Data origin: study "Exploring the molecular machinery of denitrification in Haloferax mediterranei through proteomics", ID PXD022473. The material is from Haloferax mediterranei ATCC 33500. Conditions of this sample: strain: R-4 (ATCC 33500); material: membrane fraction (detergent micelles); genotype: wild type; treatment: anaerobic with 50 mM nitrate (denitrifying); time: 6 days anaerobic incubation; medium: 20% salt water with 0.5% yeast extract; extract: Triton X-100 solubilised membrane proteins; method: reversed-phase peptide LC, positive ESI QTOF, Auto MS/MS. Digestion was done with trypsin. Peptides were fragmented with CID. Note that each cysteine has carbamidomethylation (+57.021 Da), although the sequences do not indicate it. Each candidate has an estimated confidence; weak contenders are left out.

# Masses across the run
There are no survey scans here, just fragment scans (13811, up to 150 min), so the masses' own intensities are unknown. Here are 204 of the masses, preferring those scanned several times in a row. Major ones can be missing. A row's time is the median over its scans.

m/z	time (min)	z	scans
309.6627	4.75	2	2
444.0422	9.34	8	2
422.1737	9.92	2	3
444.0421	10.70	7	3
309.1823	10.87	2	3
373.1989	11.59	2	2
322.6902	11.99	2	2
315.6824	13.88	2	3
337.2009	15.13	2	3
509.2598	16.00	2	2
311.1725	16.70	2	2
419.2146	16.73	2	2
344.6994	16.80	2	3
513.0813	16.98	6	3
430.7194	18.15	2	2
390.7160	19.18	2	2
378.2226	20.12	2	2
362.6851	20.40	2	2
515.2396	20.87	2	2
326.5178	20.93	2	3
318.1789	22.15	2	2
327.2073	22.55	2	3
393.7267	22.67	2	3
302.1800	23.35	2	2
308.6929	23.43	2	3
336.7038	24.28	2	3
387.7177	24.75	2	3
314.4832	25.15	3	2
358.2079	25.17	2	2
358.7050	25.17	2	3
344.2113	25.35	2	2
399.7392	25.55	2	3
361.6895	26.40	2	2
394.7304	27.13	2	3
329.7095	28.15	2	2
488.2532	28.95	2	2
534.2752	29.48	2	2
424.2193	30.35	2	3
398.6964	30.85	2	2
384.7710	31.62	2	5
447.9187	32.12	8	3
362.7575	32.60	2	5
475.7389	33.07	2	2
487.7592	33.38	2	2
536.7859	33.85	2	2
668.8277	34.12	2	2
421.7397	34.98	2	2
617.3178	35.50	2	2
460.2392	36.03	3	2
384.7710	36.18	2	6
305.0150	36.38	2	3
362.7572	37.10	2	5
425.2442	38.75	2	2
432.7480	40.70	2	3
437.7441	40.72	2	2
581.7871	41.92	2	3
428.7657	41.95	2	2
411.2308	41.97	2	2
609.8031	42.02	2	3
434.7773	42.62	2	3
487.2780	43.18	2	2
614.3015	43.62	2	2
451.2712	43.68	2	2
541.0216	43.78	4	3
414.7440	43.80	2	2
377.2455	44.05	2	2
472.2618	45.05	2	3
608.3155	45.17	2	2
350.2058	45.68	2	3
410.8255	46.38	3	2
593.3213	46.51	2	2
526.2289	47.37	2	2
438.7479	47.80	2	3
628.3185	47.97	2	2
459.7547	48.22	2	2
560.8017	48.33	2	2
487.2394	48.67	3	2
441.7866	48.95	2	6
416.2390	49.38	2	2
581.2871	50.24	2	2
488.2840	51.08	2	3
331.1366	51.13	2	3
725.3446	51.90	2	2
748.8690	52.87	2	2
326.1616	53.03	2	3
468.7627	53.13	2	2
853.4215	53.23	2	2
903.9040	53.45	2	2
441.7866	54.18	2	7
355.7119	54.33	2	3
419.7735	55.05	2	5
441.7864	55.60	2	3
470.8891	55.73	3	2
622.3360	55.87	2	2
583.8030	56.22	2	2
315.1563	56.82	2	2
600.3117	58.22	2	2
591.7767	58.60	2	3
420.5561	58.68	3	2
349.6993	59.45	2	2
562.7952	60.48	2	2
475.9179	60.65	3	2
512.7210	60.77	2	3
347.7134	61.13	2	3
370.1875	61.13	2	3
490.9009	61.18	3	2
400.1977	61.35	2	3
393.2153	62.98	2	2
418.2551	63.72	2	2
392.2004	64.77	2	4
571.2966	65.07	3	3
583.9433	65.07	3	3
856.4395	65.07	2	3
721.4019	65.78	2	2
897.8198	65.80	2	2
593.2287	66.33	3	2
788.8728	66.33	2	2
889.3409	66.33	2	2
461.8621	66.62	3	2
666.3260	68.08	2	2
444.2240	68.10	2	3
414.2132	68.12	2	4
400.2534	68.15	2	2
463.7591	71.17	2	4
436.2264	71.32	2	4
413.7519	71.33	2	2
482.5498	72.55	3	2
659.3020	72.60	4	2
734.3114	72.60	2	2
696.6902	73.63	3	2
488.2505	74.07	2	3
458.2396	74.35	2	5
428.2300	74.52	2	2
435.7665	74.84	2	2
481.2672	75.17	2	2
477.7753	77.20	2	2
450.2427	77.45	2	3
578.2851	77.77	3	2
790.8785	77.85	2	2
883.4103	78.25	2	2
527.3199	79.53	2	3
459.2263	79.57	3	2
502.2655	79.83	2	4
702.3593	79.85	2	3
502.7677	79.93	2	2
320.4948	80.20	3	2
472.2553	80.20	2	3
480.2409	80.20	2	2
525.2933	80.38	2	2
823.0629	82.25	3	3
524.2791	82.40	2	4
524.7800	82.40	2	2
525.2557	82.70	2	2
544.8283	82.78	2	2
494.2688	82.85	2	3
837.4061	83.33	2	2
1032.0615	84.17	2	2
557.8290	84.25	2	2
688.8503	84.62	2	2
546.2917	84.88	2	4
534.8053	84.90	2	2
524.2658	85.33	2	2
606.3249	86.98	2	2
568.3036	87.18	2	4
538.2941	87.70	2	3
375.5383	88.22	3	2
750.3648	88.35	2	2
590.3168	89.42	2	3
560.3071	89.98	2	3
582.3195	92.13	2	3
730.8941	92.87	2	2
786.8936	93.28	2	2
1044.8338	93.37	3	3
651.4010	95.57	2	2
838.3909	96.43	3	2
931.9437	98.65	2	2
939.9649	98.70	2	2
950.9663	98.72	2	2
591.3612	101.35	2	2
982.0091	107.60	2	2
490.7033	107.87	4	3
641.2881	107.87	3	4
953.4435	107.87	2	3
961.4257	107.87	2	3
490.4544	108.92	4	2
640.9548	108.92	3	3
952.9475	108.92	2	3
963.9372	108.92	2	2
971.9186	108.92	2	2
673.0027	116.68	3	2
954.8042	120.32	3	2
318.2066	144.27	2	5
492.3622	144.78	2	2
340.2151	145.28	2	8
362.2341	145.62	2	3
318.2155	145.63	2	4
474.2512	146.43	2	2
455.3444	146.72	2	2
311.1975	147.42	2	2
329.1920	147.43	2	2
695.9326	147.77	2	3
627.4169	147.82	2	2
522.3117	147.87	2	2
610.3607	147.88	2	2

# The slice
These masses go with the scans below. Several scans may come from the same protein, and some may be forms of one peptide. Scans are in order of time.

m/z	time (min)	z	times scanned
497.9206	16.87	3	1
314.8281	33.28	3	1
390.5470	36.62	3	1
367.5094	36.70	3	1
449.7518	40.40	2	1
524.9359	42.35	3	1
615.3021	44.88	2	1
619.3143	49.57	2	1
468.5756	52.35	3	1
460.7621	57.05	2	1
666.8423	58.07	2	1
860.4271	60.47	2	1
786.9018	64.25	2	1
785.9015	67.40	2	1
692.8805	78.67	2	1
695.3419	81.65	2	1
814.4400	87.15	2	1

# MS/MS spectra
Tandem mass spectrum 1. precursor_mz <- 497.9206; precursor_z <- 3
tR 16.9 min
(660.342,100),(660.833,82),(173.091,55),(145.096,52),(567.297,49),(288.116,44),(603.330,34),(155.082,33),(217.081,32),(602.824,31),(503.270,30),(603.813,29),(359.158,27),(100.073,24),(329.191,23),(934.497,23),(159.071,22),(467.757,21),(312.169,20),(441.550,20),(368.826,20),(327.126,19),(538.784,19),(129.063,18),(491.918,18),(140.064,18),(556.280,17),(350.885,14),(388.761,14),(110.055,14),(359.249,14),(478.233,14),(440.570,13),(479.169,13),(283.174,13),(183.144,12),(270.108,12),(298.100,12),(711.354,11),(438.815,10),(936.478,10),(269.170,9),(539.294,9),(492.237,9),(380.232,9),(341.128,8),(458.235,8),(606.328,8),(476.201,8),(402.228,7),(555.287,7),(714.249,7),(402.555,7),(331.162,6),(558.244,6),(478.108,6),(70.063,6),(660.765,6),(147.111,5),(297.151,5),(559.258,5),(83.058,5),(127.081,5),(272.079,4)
Fragment matches: 329.191 is y3 +PGR; 458.235 is y4 +E; 555.287 is y5 +P; 934.497 is y9; 467.757 is y9++; 503.270 is y10++ +A; 538.784 is y11++ +A; 567.297 is y12++ +G; 602.824 is y13++ +A; 660.342 is y14++ +D; 173.091 is b2 +AT; 288.116 is b3 +D; 359.158 is b4 +A; 558.244 is b7 +GAA; 312.169 is y3-NH3; 155.082 is b2-H2O; 270.108 is b3-H2O; 145.096 is a2; 491.918 is precursor-H2O+++; 492.237 is precursor-NH3+++; 217.081 is int(TD); 283.174 is int(GPK); 70.063 is imm. P; 603.330 is y13++ M+1
Leading candidate: ATDAGAAPGPKPEPGR 0.99

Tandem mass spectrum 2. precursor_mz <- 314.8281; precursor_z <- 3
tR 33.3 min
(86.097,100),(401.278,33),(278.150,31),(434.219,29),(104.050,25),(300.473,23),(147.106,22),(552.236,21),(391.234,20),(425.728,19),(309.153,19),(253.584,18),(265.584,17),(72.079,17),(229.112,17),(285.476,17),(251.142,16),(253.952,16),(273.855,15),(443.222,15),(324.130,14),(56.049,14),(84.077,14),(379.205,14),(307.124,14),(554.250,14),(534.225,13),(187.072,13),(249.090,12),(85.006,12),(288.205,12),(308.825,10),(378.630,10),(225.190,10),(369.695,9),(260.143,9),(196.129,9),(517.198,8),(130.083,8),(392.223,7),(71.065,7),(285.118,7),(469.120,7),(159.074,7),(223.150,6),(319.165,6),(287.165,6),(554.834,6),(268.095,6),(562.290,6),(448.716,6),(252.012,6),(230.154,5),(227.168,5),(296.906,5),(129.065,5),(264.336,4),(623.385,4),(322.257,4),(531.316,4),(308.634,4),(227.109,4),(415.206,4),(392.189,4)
Fragment matches: 278.150 is y2 +MK; 391.234 is y3 +I; 443.222 is y7++; 187.072 is b2 +GE; 324.130 is b3 +H; 552.236 is b5 +LD; 130.083 is y1-NH3; 369.695 is y6-H2O++; 434.219 is y7-H2O++; 534.225 is b5-H2O; 159.074 is a2; 308.825 is precursor-H2O+++; 309.153 is precursor-NH3+++; 86.097 is imm. L/I; 104.050 is imm. M
Leading candidate: GEHLDIMK 0.90

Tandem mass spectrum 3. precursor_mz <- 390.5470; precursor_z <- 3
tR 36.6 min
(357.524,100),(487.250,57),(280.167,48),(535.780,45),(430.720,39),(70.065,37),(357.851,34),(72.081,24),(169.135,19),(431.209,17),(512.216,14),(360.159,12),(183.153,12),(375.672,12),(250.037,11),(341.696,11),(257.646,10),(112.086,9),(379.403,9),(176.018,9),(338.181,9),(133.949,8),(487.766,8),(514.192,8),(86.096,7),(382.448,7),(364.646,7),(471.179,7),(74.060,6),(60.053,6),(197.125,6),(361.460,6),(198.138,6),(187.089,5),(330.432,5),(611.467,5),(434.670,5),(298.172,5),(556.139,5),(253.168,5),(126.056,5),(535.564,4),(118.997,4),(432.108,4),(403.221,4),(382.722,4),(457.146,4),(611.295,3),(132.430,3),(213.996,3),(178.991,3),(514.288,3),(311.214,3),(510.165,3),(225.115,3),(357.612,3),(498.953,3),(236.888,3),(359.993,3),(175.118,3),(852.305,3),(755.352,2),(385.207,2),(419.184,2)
Fragment matches: 175.118 is y1 +R; 280.167 is y4++ +IRD; 430.720 is y7++ +ADD; 487.250 is y8++ +I; 535.780 is y9++ +P; 357.524 is y9+++; 197.125 is b2 +VP; 611.295 is b6; 169.135 is a2; 70.065 is imm. P; 72.081 is imm. V; 86.096 is imm. L/I; 112.086 is imm. R-NH3
Leading candidate: VPIADDIRDR 0.95

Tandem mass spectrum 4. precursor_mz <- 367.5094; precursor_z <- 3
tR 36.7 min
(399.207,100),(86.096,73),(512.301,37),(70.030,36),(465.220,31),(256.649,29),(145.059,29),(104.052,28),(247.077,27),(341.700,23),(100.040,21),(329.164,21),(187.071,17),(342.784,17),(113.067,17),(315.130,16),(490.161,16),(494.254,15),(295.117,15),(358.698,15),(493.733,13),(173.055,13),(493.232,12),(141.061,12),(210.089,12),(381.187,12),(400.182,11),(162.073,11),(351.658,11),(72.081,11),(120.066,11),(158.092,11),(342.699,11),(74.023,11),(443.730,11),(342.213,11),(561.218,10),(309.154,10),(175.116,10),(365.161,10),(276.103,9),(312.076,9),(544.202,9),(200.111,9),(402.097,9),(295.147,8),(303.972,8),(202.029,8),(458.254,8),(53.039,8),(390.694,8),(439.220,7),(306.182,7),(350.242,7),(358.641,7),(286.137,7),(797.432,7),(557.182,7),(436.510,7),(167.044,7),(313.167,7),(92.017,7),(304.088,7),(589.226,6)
Fragment matches: no assignments
Leading candidate: no peptide assigned

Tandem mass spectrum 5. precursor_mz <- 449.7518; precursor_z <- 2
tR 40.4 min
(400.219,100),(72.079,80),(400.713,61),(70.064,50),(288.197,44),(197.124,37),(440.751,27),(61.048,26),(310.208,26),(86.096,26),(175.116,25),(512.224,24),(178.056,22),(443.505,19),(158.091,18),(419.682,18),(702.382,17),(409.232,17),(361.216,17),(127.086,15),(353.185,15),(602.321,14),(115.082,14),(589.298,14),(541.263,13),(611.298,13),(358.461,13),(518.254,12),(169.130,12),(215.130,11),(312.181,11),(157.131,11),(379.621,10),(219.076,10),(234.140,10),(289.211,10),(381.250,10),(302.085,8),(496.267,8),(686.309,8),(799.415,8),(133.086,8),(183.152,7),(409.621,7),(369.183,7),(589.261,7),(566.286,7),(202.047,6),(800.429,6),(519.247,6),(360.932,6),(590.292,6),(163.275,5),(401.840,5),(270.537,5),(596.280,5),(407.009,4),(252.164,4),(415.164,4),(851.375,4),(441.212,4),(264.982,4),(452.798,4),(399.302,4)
Compared with scan 3, the neutral mass is about 271.13 Da lighter. Shared peaks include that scan's b2, b6 and y1. Moved by the same mass, divided by the ion's charge: scan 3's y9++ to 400.219 (y7++ here).
Fragment matches: 175.116 is y1 +R; 288.197 is y2 +I; 518.254 is y4 +DD; 589.298 is y5 +A; 702.382 is y6 +I; 799.415 is y7 +P; 400.219 is y7++; 197.124 is b2 +VP; 310.208 is b3 +I; 381.250 is b4 +A; 496.267 is b5 +D; 611.298 is b6 +D; 158.091 is y1-NH3; 169.130 is a2; 440.751 is precursor-H2O++; 70.064 is imm. P; 72.079 is imm. V; 86.096 is imm. L/I
Leading candidate: VPIADDIR 0.99

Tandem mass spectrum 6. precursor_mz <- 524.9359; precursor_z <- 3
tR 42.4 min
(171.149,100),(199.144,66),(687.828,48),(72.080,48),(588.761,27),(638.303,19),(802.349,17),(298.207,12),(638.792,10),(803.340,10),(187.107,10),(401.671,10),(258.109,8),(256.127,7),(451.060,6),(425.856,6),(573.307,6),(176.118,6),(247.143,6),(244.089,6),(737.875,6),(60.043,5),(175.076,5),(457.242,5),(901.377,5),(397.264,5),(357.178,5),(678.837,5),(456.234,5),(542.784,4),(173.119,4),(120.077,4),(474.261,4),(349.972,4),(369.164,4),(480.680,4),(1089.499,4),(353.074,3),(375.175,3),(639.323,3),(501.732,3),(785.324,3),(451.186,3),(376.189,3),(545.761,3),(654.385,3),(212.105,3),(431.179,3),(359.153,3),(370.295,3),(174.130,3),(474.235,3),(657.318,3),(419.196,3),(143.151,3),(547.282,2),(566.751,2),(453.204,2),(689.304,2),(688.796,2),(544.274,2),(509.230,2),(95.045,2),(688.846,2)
Fragment matches: 453.204 is y3 +YDR; 802.349 is y6 +PDH; 401.671 is y6++; 501.732 is y8++ +TV; 1089.499 is y9 +S; 588.761 is y10++ +S; 638.303 is y11++ +V; 687.828 is y12++ +V; 199.144 is b2 +VV; 298.207 is b3 +V; 785.324 is y6-NH3; 678.837 is y12-H2O++; 654.385 is b7-H2O; 171.149 is a2; 187.107 is int(VS); 60.043 is imm. S; 72.080 is imm. V
Leading candidate: VVVVSSTVPDHYDR 0.99

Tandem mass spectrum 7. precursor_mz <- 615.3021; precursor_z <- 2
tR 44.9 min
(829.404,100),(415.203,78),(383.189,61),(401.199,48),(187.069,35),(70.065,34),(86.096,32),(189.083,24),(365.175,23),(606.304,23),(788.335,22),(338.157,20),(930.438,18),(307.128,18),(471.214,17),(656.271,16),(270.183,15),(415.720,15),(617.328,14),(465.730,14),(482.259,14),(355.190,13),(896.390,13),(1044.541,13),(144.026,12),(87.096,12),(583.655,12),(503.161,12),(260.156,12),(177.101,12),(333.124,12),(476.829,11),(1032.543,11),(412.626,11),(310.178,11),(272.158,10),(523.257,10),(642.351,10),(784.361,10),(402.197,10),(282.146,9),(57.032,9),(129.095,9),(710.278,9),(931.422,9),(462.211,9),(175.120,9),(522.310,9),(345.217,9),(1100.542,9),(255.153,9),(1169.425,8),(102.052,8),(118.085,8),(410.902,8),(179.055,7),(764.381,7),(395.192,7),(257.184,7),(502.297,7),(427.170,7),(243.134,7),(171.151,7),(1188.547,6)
Fragment matches: 175.120 is y1 +R; 502.297 is y4 +VVE; 617.328 is y5 +D; 829.404 is y7 +PD; 415.203 is y7++; 930.438 is y8 +T; 465.730 is y8++; 1100.542 is y10 +GL; 187.069 is b2 +EG; 401.199 is b4 +LT; 282.146 is b3-H2O; 383.189 is b4-H2O; 272.158 is a3; 606.304 is precursor-H2O++; 70.065 is imm. P; 86.096 is imm. L/I
Leading candidate: EGLTPDDVVER 0.99

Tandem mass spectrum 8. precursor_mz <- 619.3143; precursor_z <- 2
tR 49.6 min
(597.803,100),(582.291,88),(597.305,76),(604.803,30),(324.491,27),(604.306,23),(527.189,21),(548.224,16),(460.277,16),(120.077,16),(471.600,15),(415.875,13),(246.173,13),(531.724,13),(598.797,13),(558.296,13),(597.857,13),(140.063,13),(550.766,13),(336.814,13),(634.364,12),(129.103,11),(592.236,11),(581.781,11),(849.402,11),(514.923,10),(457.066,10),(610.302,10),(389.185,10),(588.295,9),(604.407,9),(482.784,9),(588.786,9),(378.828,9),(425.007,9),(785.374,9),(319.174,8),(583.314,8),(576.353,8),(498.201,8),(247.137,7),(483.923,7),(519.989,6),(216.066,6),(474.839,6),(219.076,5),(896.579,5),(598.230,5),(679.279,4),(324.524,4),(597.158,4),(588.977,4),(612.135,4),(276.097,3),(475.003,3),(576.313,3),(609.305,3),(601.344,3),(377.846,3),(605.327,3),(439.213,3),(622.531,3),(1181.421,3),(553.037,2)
Fragment matches: no assignments
Leading candidate: no peptide assigned

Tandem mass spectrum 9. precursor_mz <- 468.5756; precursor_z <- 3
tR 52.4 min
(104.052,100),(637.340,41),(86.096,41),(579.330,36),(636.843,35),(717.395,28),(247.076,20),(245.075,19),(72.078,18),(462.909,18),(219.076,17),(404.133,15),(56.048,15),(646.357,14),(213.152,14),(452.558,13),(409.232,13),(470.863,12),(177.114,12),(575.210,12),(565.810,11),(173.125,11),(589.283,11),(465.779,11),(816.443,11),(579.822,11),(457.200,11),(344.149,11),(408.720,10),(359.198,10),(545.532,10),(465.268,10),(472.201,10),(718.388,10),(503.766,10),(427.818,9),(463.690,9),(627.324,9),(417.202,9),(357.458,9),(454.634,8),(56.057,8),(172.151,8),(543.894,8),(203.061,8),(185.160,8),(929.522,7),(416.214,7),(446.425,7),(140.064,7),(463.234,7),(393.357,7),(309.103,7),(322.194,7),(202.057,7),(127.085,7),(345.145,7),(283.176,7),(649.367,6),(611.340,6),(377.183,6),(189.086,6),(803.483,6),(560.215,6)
Fragment matches: 646.357 is y5; 717.395 is y6 +A; 359.198 is y6++; 816.443 is y7 +V; 465.268 is y8++ +L; 579.330 is y10++ +EV; 636.843 is y11++ +D; 247.076 is b2 +MD; 219.076 is a2; 462.909 is precursor-NH3+++; 245.075 is int(DE); 72.078 is imm. V; 86.096 is imm. L/I; 104.052 is imm. M; 637.340 is y11++ M+1
Leading candidate: MDEVLVADDLRK 0.99

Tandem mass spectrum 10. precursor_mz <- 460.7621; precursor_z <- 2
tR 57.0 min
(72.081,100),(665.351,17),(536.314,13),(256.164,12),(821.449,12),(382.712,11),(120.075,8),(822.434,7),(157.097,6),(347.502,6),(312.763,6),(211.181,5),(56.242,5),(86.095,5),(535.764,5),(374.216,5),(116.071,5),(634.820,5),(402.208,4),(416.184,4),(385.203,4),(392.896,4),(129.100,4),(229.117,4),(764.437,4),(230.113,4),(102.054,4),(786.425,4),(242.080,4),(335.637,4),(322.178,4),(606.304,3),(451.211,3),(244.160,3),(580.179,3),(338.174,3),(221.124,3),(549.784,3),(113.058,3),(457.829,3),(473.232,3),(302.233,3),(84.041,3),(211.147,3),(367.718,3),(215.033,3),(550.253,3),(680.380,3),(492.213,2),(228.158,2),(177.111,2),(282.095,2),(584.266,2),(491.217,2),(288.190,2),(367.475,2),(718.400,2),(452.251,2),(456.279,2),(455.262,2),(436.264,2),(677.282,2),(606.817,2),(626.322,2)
Fragment matches: 536.314 is y4; 665.351 is y5 +E; 764.437 is y6 +V; 382.712 is y6++; 821.449 is y7 +G; 157.097 is b2 +VG; 256.164 is b3 +V; 385.203 is b4 +E; 129.100 is a2; 452.251 is precursor-NH3++; 229.117 is int(VE); 72.081 is imm. V; 86.095 is imm. L/I; 102.054 is imm. E
Leading candidate: VGVETFIR 0.90

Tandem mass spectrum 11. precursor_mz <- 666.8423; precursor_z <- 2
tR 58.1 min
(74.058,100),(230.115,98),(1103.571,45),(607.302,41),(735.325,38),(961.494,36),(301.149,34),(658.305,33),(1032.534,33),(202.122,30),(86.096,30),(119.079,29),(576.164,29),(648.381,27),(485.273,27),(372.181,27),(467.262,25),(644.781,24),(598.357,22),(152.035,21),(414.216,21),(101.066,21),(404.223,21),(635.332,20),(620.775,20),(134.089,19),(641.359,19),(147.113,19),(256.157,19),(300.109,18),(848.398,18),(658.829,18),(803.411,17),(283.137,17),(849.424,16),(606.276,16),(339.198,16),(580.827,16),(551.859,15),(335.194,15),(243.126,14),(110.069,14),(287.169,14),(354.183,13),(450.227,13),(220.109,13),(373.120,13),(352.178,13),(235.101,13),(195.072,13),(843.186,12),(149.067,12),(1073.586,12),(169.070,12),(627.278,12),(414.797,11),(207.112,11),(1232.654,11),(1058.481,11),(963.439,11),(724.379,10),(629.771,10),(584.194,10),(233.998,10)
Fragment matches: 147.113 is y1 +K; 735.325 is y6; 961.494 is y8 +LL; 1032.534 is y9 +A; 1103.571 is y10 +A; 230.115 is b2 +TQ; 301.149 is b3 +A; 372.181 is b4 +A; 485.273 is b5 +L; 598.357 is b6 +L; 283.137 is b3-H2O; 354.183 is b4-H2O; 467.262 is b5-H2O; 202.122 is a2; 74.058 is imm. T; 86.096 is imm. L/I
Leading candidate: TQAALLEAMQEK 0.99

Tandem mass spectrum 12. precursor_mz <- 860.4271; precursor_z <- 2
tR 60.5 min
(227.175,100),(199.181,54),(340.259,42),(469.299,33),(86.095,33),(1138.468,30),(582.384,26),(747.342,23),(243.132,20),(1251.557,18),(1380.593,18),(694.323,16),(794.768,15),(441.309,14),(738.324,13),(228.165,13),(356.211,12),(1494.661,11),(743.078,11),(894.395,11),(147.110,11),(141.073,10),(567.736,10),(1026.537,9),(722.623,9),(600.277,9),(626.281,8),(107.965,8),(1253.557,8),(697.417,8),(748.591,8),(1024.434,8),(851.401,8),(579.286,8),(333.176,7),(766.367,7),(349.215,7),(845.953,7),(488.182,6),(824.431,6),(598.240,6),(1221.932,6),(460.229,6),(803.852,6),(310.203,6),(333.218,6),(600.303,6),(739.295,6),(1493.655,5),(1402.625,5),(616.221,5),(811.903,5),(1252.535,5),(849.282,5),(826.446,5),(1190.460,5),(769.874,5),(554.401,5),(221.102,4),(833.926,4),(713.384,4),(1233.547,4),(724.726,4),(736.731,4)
Fragment matches: 147.110 is y1 +K; 694.323 is y6; 894.395 is y8 +EA; 1138.468 is y10 +DE; 1251.557 is y11 +I; 626.281 is y11++; 1380.593 is y12 +E; 747.342 is y13++ +I; 227.175 is b2 +II; 340.259 is b3 +I; 469.299 is b4 +E; 582.384 is b5 +I; 697.417 is b6 +D; 826.446 is b7 +E; 1026.537 is b9 +EA; 1233.547 is y11-H2O; 199.181 is a2; 441.309 is a4; 243.132 is int(IE); 86.095 is imm. L/I
Leading candidate: IIIEIDEEADTETTK 0.99

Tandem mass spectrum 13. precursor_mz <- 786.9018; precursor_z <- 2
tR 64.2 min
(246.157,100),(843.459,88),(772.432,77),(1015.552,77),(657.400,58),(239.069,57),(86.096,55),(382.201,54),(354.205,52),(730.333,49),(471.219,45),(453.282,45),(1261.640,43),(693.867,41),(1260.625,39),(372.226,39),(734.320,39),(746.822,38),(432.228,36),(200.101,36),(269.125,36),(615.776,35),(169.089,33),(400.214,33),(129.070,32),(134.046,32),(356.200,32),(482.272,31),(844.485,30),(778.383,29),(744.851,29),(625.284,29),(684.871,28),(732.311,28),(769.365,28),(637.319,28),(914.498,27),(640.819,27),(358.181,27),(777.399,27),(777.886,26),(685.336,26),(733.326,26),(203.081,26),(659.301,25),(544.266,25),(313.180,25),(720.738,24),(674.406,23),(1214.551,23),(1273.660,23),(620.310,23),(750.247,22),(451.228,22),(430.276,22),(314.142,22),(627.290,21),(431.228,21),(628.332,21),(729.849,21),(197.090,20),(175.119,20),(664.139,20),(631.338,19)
Fragment matches: 175.119 is y1 +R; 246.157 is y2 +A; 431.228 is y4 +NA; 657.400 is y6 +II; 772.432 is y7 +D; 843.459 is y8 +A; 914.498 is y9 +A; 1015.552 is y10 +T; 1273.660 is y13 +GNS; 637.319 is y13++; 693.867 is y14++ +I; 471.219 is b5; 659.301 is b7 +ST; 730.333 is b8 +A; 628.332 is y13-H2O++; 684.871 is y14-H2O++; 777.886 is precursor-H2O++; 778.383 is precursor-NH3++; 86.096 is imm. L/I
Leading candidate: ADIGNSTAADIINAAR 0.99

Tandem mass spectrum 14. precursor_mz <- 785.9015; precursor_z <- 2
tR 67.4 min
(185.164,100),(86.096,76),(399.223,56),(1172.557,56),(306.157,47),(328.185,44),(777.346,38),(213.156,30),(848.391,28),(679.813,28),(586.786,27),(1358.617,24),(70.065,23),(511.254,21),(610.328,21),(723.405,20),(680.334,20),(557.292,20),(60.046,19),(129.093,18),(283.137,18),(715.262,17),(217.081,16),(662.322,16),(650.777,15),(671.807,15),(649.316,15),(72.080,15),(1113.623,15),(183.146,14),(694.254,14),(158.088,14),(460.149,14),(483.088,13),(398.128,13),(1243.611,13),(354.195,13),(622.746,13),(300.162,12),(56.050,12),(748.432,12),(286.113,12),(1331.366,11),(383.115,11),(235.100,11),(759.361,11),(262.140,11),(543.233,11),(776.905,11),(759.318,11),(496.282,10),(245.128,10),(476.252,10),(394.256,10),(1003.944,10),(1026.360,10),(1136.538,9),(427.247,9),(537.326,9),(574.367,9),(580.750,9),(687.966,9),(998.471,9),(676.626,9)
Fragment matches: 306.157 is y2 +MR; 476.252 is y4 +GI; 662.322 is y6 +GE; 777.346 is y7 +D; 848.391 is y8 +A; 1172.557 is y11 +PNL; 586.786 is y11++; 1243.611 is y12 +A; 1358.617 is y13 +D; 679.813 is y13++; 213.156 is b2 +LV; 328.185 is b3 +D; 399.223 is b4 +A; 496.282 is b5 +P; 610.328 is b6 +N; 723.405 is b7 +L; 185.164 is a2; 776.905 is precursor-H2O++; 245.128 is int(IM); 283.137 is int(APN); 70.065 is imm. P; 72.080 is imm. V; 86.096 is imm. L/I
Leading candidate: LVDAPNLADGEGIMR 0.90

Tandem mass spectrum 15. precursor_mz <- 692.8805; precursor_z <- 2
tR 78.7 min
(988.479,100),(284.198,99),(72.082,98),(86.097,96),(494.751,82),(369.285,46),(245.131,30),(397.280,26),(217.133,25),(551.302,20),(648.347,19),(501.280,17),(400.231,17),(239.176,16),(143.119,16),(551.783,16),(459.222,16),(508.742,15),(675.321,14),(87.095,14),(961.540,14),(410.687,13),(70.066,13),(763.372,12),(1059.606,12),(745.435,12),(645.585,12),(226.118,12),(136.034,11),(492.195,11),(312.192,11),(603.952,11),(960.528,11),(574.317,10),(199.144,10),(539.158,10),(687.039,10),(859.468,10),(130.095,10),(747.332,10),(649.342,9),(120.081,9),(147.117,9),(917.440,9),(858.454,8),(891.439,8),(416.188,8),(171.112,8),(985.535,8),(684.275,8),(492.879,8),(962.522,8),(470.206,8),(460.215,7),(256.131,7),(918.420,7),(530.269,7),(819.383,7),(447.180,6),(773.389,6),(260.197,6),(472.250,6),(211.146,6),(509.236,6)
Fragment matches: 400.231 is y4; 501.280 is y5 +T; 648.347 is y6 +F; 763.372 is y7 +D; 891.439 is y8 +Q; 988.479 is y9 +P; 494.751 is y9++; 171.112 is b2 +LG; 284.198 is b3 +L; 397.280 is b4 +L; 985.535 is b9; 143.119 is a2; 369.285 is a4; 211.146 is int(LP); 226.118 is int(PQ); 70.066 is imm. P; 86.097 is imm. L/I; 120.081 is imm. F
Leading candidate: LGLLPQDFTPAGR 0.99

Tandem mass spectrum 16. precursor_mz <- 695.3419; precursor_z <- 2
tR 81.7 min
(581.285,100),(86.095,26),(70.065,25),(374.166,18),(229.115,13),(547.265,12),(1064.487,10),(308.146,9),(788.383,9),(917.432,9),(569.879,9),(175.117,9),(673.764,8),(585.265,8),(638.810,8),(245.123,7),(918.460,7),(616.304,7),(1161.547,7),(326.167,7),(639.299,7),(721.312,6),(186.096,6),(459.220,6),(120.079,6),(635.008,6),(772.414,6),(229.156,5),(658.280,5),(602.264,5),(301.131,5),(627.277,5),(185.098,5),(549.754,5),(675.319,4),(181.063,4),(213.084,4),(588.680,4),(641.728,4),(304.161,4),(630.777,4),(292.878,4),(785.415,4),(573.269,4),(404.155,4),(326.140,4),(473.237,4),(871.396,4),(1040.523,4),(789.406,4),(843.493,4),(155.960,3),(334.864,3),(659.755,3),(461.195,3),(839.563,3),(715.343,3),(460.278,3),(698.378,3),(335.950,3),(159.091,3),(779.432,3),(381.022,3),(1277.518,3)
Fragment matches: 175.117 is y1 +R; 304.161 is y2 +E; 547.265 is y4 +GW; 675.319 is y5 +Q; 917.432 is y7 +EI; 459.220 is y7++; 1064.487 is y8 +F; 1161.547 is y9 +P; 581.285 is y9++; 638.810 is y10++ +D; 229.115 is b2 +ID; 326.167 is b3 +P; 473.237 is b4 +F; 658.280 is y5-NH3; 213.084 is int(DP); 374.166 is int(PFE); 70.065 is imm. P; 86.095 is imm. L/I; 120.079 is imm. F; 159.091 is imm. W
Leading candidate: IDPFEIQGWER 0.99

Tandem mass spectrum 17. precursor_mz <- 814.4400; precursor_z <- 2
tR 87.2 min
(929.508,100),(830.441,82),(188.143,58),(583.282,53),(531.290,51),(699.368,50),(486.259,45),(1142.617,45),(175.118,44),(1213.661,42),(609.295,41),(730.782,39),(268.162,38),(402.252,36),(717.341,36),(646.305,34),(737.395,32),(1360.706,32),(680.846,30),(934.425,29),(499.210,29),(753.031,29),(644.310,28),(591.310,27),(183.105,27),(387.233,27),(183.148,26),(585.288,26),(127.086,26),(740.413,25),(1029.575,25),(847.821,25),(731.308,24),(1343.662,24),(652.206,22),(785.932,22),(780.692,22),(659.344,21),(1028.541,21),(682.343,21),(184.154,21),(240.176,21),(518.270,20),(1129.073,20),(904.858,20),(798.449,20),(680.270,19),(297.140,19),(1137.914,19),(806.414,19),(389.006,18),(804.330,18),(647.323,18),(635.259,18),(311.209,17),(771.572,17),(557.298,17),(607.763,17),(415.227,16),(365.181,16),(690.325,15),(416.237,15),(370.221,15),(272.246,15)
Fragment matches: 175.118 is y1 +R; 402.252 is y3 +IN; 531.290 is y4 +E; 646.305 is y5 +D; 717.341 is y6 +A; 830.441 is y7 +L; 929.508 is y8 +V; 1142.617 is y10 +NV; 1213.661 is y11 +A; 1360.706 is y12 +F; 737.395 is y13++ +I; 785.932 is y14++ +P; 268.162 is b3 +GPI; 415.227 is b4 +F; 798.449 is b8; 583.282 is b6-NH3; 682.343 is b7-NH3; 127.086 is a2
Leading candidate: GPIFANVVLADEINR 0.99

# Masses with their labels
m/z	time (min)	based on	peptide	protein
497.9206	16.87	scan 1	ATDAGAAPGPKPEPGR	Uncharacterized protein (I3RAE1)
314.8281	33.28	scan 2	GEHLDIMK	Uncharacterized protein (I3RAE1)
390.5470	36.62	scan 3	VPIADDIRDR	moxR4
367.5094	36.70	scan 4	unknown	-
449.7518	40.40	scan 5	VPIADDIR	moxR4
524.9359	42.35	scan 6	VVVVSSTVPDHYDR	iap
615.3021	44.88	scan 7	EGLTPDDVVER	moxR4
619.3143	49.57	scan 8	unknown	-
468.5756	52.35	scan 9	MDEVLVADDLRK	abcA
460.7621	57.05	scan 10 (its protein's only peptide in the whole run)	VGVETFIR	udp (rests on one peptide)
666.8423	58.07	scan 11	TQAALLEAMQEK	moxR4
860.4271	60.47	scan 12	IIIEIDEEADTETTK	Uncharacterized protein (I3RAE1)
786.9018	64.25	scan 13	ADIGNSTAADIINAAR	recA
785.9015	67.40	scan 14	LVDAPNLADGEGIMR	recA
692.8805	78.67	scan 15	LGLLPQDFTPAGR	abcA
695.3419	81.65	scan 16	IDPFEIQGWER	iap
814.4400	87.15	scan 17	GPIFANVVLADEINR	moxR4

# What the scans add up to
- Scans 1, 2 and 12: 3 peptides of Uncharacterized protein (HFX_6074, I3RAE1). These scans cover residues 3-17, 102-117 and 183-190 of its 213 residues.
- Scans 3, 5, 7, 11 and 17: 5 peptides of ATPase AAA (moxR4, I3R418). These scans cover residues 140-154, 159-170, 259-268 and 336-346 of its 349 residues.
- Scans 6 and 16: 2 peptides of Carboxypeptidase Q (iap, I3R2R8). These scans cover residues 55-65 and 113-126 of its 435 residues.
- Scans 9 and 15: 2 peptides of ABC transporter ATP-binding protein (abcA, I3R3B0). These scans cover residues 1-12 and 76-88 of its 313 residues.
- Scans 13 and 14: 2 peptides of DNA repair and recombination protein RadA (recA, I3R0U8). These scans cover residues 43-58 and 320-334 of its 343 residues.